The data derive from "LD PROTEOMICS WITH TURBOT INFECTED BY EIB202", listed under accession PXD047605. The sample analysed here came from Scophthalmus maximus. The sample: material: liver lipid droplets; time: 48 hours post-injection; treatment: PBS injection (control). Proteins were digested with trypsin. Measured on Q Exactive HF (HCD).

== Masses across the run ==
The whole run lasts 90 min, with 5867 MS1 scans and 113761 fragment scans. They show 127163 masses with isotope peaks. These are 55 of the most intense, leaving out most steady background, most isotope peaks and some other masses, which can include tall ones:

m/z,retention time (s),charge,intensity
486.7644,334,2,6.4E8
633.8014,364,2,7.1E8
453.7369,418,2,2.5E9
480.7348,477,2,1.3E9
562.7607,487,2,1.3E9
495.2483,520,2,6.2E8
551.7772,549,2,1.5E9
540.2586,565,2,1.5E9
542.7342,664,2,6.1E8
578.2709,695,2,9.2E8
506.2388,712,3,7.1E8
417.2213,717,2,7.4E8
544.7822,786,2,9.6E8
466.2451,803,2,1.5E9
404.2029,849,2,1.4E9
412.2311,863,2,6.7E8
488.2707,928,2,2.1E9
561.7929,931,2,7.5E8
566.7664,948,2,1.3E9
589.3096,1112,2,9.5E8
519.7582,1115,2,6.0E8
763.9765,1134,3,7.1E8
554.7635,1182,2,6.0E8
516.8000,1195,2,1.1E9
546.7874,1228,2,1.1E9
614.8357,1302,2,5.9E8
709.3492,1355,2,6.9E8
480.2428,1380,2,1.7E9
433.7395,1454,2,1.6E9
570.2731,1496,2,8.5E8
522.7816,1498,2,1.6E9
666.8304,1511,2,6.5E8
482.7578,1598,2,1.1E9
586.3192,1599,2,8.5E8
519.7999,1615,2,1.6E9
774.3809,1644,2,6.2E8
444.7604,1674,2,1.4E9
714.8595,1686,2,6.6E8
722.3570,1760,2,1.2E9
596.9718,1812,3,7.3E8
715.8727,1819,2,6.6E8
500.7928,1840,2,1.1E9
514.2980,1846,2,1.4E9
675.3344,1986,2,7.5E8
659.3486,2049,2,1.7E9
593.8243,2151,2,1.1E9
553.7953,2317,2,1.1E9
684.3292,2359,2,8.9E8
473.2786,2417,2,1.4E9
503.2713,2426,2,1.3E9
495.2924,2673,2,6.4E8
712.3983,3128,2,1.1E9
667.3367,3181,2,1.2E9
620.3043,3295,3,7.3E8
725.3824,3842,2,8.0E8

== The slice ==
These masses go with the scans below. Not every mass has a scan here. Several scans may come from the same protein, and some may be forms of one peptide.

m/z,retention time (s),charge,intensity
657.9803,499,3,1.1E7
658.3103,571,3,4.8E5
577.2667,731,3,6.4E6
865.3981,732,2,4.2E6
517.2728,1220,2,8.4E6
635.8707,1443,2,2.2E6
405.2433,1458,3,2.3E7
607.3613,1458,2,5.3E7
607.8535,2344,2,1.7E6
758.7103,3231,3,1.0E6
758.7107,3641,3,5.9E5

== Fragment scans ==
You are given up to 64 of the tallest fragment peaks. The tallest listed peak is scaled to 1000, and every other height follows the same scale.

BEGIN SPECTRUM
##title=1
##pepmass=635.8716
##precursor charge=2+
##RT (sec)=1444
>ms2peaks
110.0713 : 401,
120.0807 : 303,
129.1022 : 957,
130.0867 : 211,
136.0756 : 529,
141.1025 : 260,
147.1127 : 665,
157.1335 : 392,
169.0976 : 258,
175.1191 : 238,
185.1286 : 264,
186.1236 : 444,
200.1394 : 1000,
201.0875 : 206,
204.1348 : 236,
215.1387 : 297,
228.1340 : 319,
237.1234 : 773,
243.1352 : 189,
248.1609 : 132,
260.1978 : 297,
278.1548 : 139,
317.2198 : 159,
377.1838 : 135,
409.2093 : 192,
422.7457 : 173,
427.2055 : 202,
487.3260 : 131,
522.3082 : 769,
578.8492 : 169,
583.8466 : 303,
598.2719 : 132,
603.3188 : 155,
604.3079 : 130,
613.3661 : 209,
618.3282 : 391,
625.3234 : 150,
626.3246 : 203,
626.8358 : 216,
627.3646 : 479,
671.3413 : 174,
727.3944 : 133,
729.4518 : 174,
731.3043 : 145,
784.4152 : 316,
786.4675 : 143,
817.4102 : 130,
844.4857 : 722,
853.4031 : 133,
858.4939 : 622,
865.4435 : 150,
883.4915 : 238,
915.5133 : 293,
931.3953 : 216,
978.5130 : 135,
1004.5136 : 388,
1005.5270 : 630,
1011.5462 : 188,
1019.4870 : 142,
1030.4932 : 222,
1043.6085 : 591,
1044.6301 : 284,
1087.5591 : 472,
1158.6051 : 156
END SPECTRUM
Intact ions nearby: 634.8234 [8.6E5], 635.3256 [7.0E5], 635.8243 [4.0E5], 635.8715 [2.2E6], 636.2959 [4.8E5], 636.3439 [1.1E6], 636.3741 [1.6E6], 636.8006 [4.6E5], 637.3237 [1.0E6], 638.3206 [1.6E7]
Candidate: NLK[Carbamidomethyl]EEIVQLK
Match probability: 55%
Runners-up: NLKE[Carbamidomethyl]EIVQLK, probability 10%; NLKEE[Carbamidomethyl]IVQLK, probability 10%
The site of the modification is ambiguous.
Source protein: Ribosome binding protein 1a (rrbp1a, A0A8D3AB82), if the peptide is right
Identified fragments for the first candidate:
- 129.1022: y1-H2O
- 130.0867: y1-NH3
- 147.1127: y1
- 200.1394: a2
- 228.1340: b2
- 260.1978: y2
- 487.3260: y4
- 522.3082: y8++
- 578.8492: y9++
- 627.3646: p-NH3++
- 671.3413: b5
- 729.4518: y6
- 784.4152: b6
- 858.4939: y7
- 883.4915: b7
- 1011.5462: b8
- 1043.6085: y8

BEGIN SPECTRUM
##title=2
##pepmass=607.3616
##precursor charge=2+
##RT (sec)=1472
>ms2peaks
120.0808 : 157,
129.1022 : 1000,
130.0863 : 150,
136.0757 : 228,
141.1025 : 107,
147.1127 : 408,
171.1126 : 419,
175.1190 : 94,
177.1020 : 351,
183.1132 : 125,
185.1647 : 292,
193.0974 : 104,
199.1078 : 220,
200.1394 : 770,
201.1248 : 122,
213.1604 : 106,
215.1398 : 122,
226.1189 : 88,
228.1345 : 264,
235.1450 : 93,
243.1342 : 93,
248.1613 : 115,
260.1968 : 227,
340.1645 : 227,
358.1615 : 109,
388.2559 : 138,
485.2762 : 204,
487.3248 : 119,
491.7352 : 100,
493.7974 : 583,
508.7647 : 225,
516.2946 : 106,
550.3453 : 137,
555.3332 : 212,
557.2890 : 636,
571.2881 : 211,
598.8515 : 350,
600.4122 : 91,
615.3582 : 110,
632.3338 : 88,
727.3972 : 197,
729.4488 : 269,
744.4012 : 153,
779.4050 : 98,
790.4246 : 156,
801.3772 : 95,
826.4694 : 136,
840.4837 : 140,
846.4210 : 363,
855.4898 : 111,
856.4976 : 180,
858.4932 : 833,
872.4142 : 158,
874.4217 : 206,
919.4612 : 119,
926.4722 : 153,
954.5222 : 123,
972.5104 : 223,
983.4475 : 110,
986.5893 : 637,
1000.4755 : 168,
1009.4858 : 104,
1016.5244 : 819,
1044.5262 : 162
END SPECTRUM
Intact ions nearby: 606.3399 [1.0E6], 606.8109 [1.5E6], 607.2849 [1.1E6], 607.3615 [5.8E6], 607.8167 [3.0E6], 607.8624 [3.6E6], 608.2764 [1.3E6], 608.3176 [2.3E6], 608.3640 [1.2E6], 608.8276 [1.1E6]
Candidate: NLKEEIVQLK
Match probability: 99%
Source protein: Ribosome binding protein 1a (rrbp1a, A0A8D3AB82)
Identified fragments:
- 129.1022: y1-H2O
- 130.0863: y1-NH3
- 147.1127: y1
- 200.1394: a2
- 228.1345: b2
- 260.1968: y2
- 388.2559: y3
- 485.2762: b4
- 487.3248: y4
- 493.7974: y8++
- 550.3453: y9++
- 598.8515: p-NH3++
- 600.4122: y5
- 727.3972: b6
- 729.4488: y6
- 826.4694: b7
- 840.4837: y7-H2O
- 858.4932: y7
- 954.5222: b8
- 986.5893: y8

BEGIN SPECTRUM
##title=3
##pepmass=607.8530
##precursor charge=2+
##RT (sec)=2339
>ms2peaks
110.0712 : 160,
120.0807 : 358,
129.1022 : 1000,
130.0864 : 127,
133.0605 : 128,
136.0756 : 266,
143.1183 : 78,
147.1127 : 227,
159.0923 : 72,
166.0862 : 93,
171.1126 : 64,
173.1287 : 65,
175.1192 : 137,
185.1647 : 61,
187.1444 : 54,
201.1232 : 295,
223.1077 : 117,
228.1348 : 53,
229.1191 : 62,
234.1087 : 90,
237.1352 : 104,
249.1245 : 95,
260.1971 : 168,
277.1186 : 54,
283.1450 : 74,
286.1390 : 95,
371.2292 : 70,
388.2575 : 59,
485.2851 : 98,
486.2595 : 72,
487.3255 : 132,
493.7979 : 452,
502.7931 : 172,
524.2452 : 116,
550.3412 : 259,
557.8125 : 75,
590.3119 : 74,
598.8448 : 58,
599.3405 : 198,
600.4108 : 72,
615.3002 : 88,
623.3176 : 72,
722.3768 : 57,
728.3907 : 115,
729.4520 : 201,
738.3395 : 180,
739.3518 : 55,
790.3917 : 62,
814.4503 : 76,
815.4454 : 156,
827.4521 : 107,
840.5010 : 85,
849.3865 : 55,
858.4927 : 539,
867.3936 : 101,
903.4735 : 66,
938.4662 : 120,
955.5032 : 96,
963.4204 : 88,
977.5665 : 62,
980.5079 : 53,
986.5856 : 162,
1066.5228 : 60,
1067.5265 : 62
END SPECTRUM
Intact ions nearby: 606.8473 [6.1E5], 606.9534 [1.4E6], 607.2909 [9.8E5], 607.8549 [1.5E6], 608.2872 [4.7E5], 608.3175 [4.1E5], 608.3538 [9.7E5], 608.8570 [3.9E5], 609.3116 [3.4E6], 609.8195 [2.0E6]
Against scan 2, this peptide measures about 0.98 Da heavier. The peaks in common include scan 2's y3, y4, y5, y6, y7, y8, y8++ and y9++. Moved by the same mass: scan 2's b2 to 229.1191, b4 to 486.2595, b6 to 728.3907, b7 to 827.4521, b8 to 955.5032.
Candidate: N[Deamidated]LKEEIVQLK
Match probability: 99%
Source protein: Ribosome binding protein 1a (rrbp1a, A0A8D3AB82)
Identified fragments:
- 129.1022: y1-H2O
- 130.0864: y1-NH3
- 147.1127: y1
- 201.1232: a2
- 228.1348: internal VQ
- 229.1191: b2
- 260.1971: y2
- 371.2292: y3-NH3
- 388.2575: y3
- 485.2851: y8-NH3++
- 486.2595: b4
- 487.3255: y4
- 493.7979: y8++
- 550.3412: y9++
- 598.8448: p-H2O++
- 599.3405: p-NH3++
- 600.4108: y5
- 615.3002: b5
- 728.3907: b6
- 729.4520: y6
- 827.4521: b7
- 858.4927: y7
- 955.5032: b8
- 986.5856: y8

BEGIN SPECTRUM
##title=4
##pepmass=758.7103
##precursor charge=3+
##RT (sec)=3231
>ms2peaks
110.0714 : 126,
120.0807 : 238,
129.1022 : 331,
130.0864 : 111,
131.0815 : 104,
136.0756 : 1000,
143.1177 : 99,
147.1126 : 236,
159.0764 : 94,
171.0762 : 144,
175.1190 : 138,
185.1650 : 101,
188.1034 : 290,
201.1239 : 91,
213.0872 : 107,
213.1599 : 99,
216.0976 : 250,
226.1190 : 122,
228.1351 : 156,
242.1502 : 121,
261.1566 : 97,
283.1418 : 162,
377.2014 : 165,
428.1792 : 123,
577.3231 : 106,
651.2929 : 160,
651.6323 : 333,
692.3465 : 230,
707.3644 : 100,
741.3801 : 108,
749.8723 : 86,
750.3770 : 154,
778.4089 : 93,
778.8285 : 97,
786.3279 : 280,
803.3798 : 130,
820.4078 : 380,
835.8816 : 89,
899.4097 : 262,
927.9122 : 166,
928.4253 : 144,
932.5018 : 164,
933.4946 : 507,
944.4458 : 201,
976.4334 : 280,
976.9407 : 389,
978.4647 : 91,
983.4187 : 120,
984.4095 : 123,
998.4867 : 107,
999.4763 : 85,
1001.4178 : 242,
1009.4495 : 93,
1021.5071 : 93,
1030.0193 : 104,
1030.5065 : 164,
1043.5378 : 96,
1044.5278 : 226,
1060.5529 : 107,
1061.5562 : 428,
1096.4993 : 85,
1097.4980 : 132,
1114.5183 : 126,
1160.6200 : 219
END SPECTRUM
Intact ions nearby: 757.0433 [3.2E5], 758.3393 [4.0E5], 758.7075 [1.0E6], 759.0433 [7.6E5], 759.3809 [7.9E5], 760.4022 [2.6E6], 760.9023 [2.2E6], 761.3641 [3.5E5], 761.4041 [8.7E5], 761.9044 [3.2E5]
Candidate: NTPQSDGTAELVQLQN[Deamidated]SLTEK
Match probability: 98%
Source protein: Ribosome binding protein 1a (rrbp1a, A0A8D3AB82)
Identified fragments:
- 129.1022: y1-H2O
- 130.0864: y1-NH3
- 147.1126: y1
- 188.1034: a2
- 216.0976: b2
- 377.2014: y3
- 428.1792: internal PQSD
- 577.3231: y5
- 692.3465: y6
- 803.3798: y7-NH3
- 820.4078: y7
- 933.4946: y8
- 983.4187: b10-H2O
- 984.4095: b10-NH3
- 1001.4178: b10
- 1021.5071: y19-NH3++
- 1030.0193: y19++
- 1043.5378: y9-H2O
- 1044.5278: y9-NH3
- 1061.5562: y9
- 1096.4993: b11-H2O
- 1114.5183: b11
- 1160.6200: y10

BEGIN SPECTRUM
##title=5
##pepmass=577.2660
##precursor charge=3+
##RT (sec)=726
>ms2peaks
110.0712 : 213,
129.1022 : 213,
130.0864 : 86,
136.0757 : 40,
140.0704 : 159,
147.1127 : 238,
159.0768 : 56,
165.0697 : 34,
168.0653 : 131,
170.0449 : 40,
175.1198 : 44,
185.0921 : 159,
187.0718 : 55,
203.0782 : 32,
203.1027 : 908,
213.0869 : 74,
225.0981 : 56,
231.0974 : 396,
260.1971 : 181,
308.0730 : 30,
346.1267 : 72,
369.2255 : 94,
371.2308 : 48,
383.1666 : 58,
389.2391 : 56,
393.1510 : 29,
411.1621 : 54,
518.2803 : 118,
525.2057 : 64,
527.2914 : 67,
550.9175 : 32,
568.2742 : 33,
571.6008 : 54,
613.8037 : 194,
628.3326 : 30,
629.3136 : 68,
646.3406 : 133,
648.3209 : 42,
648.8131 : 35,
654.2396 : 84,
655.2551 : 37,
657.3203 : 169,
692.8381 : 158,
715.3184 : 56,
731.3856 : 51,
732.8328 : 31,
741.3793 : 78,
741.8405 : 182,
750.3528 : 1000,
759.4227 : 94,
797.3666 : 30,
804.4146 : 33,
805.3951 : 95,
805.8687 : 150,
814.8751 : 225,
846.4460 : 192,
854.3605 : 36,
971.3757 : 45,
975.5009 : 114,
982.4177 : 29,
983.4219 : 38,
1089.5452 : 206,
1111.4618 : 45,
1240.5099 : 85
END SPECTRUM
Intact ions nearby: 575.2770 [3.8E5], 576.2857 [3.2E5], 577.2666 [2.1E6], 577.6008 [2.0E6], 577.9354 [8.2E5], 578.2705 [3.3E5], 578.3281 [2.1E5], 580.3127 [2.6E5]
Candidate: TEDASHNESLQEELK
Match probability: 99%
Source protein: Ribosome binding protein 1a (rrbp1a, A0A8D3AB82)
Identified fragments:
- 110.0712: Imm-H
- 129.1022: y1-H2O
- 130.0864: y1-NH3
- 147.1127: y1
- 159.0768: internal AS
- 187.0718: internal DA
- 203.1027: a2
- 213.0869: b2-H2O
- 225.0981: internal SH
- 231.0974: b2
- 260.1971: y2
- 346.1267: b3
- 371.2308: y3-H2O
- 389.2391: y3
- 411.1621: internal DASH
- 518.2803: y4
- 613.8037: y10++
- 628.3326: y5-H2O
- 629.3136: y5-NH3
- 646.3406: y5
- 648.3209: y11-H2O++
- 648.8131: y11-NH3++
- 657.3203: y11++
- 692.8381: y12++
- 741.8405: y13-NH3++
- 750.3528: y13++
- 759.4227: y6
- 805.8687: y14-H2O++
- 814.8751: y14++
- 971.3757: b9
- 975.5009: y8
- 1089.5452: y9

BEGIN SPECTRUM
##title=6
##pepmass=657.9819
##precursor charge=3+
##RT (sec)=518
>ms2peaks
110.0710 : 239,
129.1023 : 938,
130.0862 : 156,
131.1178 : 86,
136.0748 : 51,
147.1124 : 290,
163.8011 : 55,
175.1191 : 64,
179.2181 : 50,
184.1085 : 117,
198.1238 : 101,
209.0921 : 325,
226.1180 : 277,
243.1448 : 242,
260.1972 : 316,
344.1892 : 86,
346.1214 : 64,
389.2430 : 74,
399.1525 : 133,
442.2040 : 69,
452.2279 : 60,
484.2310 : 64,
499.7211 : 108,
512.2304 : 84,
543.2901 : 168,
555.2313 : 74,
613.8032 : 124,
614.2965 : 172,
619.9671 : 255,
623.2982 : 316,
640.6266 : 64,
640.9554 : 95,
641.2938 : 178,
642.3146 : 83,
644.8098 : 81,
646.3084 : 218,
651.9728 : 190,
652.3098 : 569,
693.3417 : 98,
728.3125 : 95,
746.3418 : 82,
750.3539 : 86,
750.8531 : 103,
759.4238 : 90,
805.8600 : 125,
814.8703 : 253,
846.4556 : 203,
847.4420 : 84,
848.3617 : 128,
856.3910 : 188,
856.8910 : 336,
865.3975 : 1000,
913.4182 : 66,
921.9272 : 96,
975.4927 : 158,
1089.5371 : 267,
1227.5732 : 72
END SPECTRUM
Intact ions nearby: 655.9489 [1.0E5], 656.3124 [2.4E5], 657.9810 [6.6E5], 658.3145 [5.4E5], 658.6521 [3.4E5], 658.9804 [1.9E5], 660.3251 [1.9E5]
Compared with scan 5, this peptide measures about 242.15 Da heavier. Recurring here: that scan's y2, y3, y6, y8, y9, y10++, y13++ and y14++.
Candidate: NKTEDASHNESLQEELK
Match probability: 99%
Source protein: Ribosome binding protein 1a (rrbp1a, A0A8D3AB82)
Identified fragments:
- 110.0710: Imm-H
- 129.1023: y1-H2O
- 130.0862: y1-NH3
- 147.1124: y1
- 226.1180: b2-NH3
- 243.1448: b2
- 260.1972: y2
- 344.1892: b3
- 346.1214: internal TED
- 389.2430: y3
- 442.2040: b8++
- 555.2313: b10-NH3++
- 613.8032: y10++
- 619.9671: y16+++
- 641.2938: b6-H2O
- 651.9728: p-H2O+++
- 652.3098: p-NH3+++
- 728.3125: b7-H2O
- 746.3418: b7
- 750.3539: y13++
- 750.8531: y13++ isotope
- 759.4238: y6
- 805.8600: y14-H2O++
- 814.8703: y14++
- 846.4556: y7
- 848.3617: b15-NH3++
- 856.3910: y15-H2O++
- 856.8910: y15-NH3++
- 865.3975: y15++
- 913.4182: b16++
- 975.4927: y8
- 1089.5371: y9

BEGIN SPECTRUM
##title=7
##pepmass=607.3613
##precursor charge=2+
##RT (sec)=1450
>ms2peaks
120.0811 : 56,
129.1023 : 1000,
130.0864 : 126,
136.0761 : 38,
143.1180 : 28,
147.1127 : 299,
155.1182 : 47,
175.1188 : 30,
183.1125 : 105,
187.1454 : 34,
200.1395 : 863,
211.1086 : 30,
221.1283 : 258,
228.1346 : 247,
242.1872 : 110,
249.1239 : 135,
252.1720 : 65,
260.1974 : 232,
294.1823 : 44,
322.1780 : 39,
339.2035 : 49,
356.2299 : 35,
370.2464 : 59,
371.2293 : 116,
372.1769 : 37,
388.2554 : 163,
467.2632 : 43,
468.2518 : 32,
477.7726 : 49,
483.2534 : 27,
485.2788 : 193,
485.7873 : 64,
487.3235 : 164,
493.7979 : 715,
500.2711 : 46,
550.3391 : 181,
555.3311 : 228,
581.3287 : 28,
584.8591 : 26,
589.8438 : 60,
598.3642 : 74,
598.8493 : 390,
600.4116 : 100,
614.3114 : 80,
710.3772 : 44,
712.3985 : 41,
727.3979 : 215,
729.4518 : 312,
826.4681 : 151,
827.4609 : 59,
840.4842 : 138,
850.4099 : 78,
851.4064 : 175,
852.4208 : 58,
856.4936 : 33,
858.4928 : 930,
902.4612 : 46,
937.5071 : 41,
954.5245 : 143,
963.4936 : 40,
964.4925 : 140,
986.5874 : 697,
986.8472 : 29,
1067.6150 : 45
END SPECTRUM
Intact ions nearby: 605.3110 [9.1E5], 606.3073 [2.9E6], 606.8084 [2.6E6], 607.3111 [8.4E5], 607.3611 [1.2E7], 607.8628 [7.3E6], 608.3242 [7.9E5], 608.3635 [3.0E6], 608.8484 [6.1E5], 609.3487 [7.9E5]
The same precursor as scan 2 and at about the same time. The peaks in common include that scan's y3, y4, y5, y6, y7, y8, y8++ and y9++.
Candidate: NLKEEIVQLK
Match probability: 99%
Source protein: Ribosome binding protein 1a (rrbp1a, A0A8D3AB82)
Identified fragments:
- 129.1023: y1-H2O
- 130.0864: y1-NH3
- 147.1127: y1
- 200.1395: a2
- 211.1086: b2-NH3
- 228.1346: b2
- 242.1872: y2-H2O
- 260.1974: y2
- 339.2035: b3-NH3
- 356.2299: b3
- 370.2464: y3-H2O
- 371.2293: y3-NH3
- 372.1769: internal EEI
- 388.2554: y3
- 467.2632: b4-H2O
- 487.3235: y4
- 493.7979: y8++
- 500.2711: internal LKEE
- 550.3391: y9++
- 598.8493: p-NH3++
- 600.4116: y5
- 614.3114: b5
- 710.3772: b6-NH3
- 727.3979: b6
- 729.4518: y6
- 826.4681: b7
- 840.4842: y7-H2O
- 858.4928: y7
- 937.5071: b8-NH3
- 954.5245: b8
- 986.5874: y8
- 1067.6150: b9

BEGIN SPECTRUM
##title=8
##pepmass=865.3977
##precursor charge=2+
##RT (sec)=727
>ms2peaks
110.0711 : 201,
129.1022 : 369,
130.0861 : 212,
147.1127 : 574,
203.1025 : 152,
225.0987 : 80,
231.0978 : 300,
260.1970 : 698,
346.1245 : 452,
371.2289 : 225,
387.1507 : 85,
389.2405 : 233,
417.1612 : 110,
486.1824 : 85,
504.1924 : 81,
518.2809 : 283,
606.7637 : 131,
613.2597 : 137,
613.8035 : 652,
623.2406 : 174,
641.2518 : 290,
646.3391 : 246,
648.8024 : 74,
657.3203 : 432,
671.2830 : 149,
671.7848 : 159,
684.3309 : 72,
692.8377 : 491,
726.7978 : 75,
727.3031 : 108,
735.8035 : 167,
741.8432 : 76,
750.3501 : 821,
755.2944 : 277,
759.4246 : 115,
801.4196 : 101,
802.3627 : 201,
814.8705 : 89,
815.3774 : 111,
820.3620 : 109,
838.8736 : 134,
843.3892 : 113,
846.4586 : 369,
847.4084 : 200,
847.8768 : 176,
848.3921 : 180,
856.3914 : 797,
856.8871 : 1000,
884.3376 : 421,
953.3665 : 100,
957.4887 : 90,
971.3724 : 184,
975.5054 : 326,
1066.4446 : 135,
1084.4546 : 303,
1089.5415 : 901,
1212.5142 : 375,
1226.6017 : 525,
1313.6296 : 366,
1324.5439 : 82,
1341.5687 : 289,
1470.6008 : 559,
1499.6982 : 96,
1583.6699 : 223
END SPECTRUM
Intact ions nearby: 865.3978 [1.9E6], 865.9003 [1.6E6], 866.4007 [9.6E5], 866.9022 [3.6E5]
Same neutral mass as scan 5, in a different charge state and at about the same time. Recurring here: that scan's y6, y8, y9, y10++, y11++, y12++, y13++ and y14++.
Candidate: TEDASHNESLQEELK
Match probability: 99%
Source protein: Ribosome binding protein 1a (rrbp1a, A0A8D3AB82)
Identified fragments:
- 110.0711: Imm-H
- 129.1022: y1-H2O
- 130.0861: y1-NH3
- 147.1127: y1
- 203.1025: a2
- 225.0987: internal SH
- 231.0978: b2
- 260.1970: y2
- 346.1245: b3
- 371.2289: y3-H2O
- 387.1507: internal QEE
- 389.2405: y3
- 417.1612: b4
- 504.1924: b5
- 518.2809: y4
- 606.7637: b11++
- 613.2597: a6
- 613.8035: y10++
- 623.2406: b6-H2O
- 641.2518: b6
- 646.3391: y5
- 648.8024: y11-NH3++
- 657.3203: y11++
- 671.2830: b12++
- 671.7848: b12++ isotope
- 684.3309: y12-NH3++
- 692.8377: y12++
- 726.7978: b13-H2O++
- 727.3031: a7
- 735.8035: b13++
- 741.8432: y13-NH3++
- 750.3501: y13++
- 755.2944: b7
- 759.4246: y6
- 814.8705: y14++
- 815.3774: y14++ isotope
- 846.4586: y7
- 856.3914: p-H2O++
- 856.8871: p-NH3++
- 884.3376: b8
- 953.3665: b9-H2O
- 957.4887: y8-H2O
- 971.3724: b9
- 975.5054: y8
- 1066.4446: b10-H2O
- 1084.4546: b10
- 1089.5415: y9
- 1212.5142: b11
- 1226.6017: y10
- 1313.6296: y11
- 1470.6008: b13
- 1499.6982: y13
- 1583.6699: b14

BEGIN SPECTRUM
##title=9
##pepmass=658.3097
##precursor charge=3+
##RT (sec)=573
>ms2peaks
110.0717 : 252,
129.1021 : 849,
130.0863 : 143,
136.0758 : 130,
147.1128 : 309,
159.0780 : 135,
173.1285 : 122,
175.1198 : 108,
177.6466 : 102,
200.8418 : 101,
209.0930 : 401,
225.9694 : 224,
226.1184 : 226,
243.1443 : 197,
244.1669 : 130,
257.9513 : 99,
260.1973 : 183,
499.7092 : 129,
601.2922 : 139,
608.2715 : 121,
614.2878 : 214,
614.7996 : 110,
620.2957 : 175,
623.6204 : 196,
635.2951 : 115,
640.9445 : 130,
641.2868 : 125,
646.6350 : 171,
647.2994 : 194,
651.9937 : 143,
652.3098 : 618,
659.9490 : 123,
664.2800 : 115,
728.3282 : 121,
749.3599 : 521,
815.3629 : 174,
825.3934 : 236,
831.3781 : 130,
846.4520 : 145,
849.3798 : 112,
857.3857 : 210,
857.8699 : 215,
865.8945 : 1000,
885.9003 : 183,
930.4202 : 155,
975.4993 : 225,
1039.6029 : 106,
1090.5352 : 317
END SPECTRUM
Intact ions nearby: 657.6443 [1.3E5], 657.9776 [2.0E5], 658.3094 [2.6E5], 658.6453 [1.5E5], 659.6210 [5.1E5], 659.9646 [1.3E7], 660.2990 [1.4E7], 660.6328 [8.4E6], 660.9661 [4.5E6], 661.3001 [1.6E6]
Relative to scan 6, the neutral mass is about 0.98 Da heavier. The peaks in common include scan 6's b2, y1, y2, y7 and y8. Shifted by that mass, divided by the ion's charge: scan 6's y9 to 1090.5352, y10++ to 614.2878, y14++ to 815.3629, y15++ to 865.8945, y16+++ to 620.2957.
Candidate: NKTEDASHN[Deamidated]ESLQEELK
Match probability: 98%
Source protein: Ribosome binding protein 1a (rrbp1a, A0A8D3AB82)
Identified fragments:
- 110.0717: Imm-H
- 129.1021: y1-H2O
- 130.0863: y1-NH3
- 147.1128: y1
- 159.0780: internal AS
- 226.1184: b2-NH3
- 243.1443: b2
- 260.1973: y2
- 499.7092: b9++
- 614.2878: y10++
- 620.2957: y16+++
- 641.2868: b6-H2O
- 652.3098: p-H2O+++
- 664.2800: b12++
- 728.3282: b13++
- 815.3629: y14++
- 846.4520: y7
- 857.3857: y15-NH3++
- 865.8945: y15++
- 975.4993: y8
- 1090.5352: y9

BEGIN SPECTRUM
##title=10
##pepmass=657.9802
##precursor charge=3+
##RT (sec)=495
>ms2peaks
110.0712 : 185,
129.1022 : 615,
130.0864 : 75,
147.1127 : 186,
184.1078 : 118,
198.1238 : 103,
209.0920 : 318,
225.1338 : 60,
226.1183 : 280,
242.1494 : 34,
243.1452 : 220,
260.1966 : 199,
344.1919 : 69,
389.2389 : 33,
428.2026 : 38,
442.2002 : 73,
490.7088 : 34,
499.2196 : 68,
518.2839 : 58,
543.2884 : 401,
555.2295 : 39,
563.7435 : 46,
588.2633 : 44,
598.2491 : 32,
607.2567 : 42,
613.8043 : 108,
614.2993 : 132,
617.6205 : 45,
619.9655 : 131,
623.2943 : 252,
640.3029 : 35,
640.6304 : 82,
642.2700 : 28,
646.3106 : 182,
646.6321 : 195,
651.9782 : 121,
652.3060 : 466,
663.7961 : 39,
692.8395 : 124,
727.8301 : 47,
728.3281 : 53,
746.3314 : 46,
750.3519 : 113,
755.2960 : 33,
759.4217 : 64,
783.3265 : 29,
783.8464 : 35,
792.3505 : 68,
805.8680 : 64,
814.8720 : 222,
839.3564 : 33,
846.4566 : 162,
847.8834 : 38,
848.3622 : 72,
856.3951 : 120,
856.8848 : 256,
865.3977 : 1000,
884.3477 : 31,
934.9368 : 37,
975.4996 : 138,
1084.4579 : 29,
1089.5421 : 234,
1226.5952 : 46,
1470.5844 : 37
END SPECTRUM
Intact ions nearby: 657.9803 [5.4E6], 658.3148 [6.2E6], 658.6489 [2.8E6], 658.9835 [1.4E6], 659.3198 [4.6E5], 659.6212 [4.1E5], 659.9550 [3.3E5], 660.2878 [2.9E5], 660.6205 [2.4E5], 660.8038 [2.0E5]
The same precursor as scan 6 and at about the same time. Shared peaks include that scan's y7, y8, y9, y10++, y13++, y14++, y15++ and y16+++.
Candidate: NKTEDASHNESLQEELK
Match probability: 99%
Source protein: Ribosome binding protein 1a (rrbp1a, A0A8D3AB82)
Identified fragments:
- 110.0712: Imm-H
- 129.1022: y1-H2O
- 130.0864: y1-NH3
- 147.1127: y1
- 225.1338: b2-H2O
- 226.1183: b2-NH3
- 242.1494: internal LQ
- 243.1452: b2
- 260.1966: y2
- 344.1919: b3
- 389.2389: y3
- 442.2002: b8++
- 490.7088: b9-NH3++
- 499.2196: b9++
- 518.2839: y4
- 555.2295: b10-NH3++
- 563.7435: b10++
- 588.2633: b5
- 598.2491: b11-H2O++
- 607.2567: b11++
- 613.8043: y10++
- 619.9655: y16+++
- 642.2700: b6-NH3
- 651.9782: p-H2O+++
- 652.3060: p-NH3+++
- 663.7961: b12++
- 692.8395: y12++
- 727.8301: b13++
- 728.3281: b7-H2O
- 746.3314: b7
- 750.3519: y13++
- 759.4217: y6
- 792.3505: b14++
- 805.8680: y14-H2O++
- 814.8720: y14++
- 846.4566: y7
- 848.3622: b15-NH3++
- 856.3951: y15-H2O++
- 865.3977: y15++
- 975.4996: y8
- 1089.5421: y9
- 1226.5952: y10

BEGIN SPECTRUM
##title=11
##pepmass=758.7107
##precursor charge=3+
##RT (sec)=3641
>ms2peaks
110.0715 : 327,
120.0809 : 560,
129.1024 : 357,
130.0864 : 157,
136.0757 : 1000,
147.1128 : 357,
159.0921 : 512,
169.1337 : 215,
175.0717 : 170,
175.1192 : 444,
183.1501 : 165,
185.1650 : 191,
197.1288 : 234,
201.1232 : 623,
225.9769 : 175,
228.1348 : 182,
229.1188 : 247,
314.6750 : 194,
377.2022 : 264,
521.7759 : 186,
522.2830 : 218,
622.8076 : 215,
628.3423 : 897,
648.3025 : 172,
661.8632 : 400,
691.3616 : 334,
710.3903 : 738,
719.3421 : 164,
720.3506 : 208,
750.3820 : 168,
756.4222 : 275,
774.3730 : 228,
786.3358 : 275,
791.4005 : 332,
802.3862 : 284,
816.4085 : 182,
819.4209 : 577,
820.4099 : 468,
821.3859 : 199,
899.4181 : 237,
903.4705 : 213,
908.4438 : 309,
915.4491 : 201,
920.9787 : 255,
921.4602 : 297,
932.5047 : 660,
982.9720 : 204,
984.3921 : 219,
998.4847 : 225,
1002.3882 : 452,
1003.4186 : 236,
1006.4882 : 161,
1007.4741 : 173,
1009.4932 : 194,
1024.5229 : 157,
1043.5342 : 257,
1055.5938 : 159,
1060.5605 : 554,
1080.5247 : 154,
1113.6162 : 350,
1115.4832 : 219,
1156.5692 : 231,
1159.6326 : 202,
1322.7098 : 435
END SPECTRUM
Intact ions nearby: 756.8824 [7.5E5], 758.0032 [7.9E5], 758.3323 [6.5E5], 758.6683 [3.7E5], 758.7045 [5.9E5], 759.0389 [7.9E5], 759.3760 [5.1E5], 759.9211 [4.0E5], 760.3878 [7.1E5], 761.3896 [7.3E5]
Candidate: N[Deamidated]TPQSDGTAELVQLQNSLTEK
Match probability: 85%
Source protein: Ribosome binding protein 1a (rrbp1a, A0A8D3AB82)
Identified fragments:
- 129.1024: y1-H2O
- 130.0864: y1-NH3
- 147.1128: y1
- 377.2022: y3
- 521.7759: y9-H2O++
- 628.3423: y11-NH3++
- 691.3616: y6
- 802.3862: y7-NH3
- 819.4209: y7
- 908.4438: y17-NH3++
- 932.5047: y8
- 984.3921: b10-H2O
- 1043.5342: y9-NH3
- 1060.5605: y9
- 1115.4832: b11
- 1159.6326: y10

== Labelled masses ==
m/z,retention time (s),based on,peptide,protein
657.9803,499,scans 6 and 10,NKTEDASHNESLQEELK,rrbp1a
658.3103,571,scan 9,NKTEDASHN[Deamidated]ESLQEELK,rrbp1a
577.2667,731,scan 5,TEDASHNESLQEELK,rrbp1a
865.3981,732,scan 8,TEDASHNESLQEELK,rrbp1a
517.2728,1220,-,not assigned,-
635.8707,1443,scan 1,NLK[Carbamidomethyl]EEIVQLK (uncertain),"rrbp1a, if the peptide is right"
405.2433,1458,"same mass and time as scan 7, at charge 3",NLKEEIVQLK,rrbp1a
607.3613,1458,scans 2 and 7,NLKEEIVQLK,rrbp1a
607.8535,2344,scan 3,N[Deamidated]LKEEIVQLK,rrbp1a
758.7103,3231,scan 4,NTPQSDGTAELVQLQN[Deamidated]SLTEK,rrbp1a
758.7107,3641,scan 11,N[Deamidated]TPQSDGTAELVQLQNSLTEK,rrbp1a

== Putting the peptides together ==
- Scans 2, 3, 4, 5, 6, 7, 8, 9, 10 and 11: 4 peptides of Ribosome binding protein 1a (rrbp1a, A0A8D3AB82). These scans cover residues 735-782 of its 1144 residues. Scan 1 may belong here too.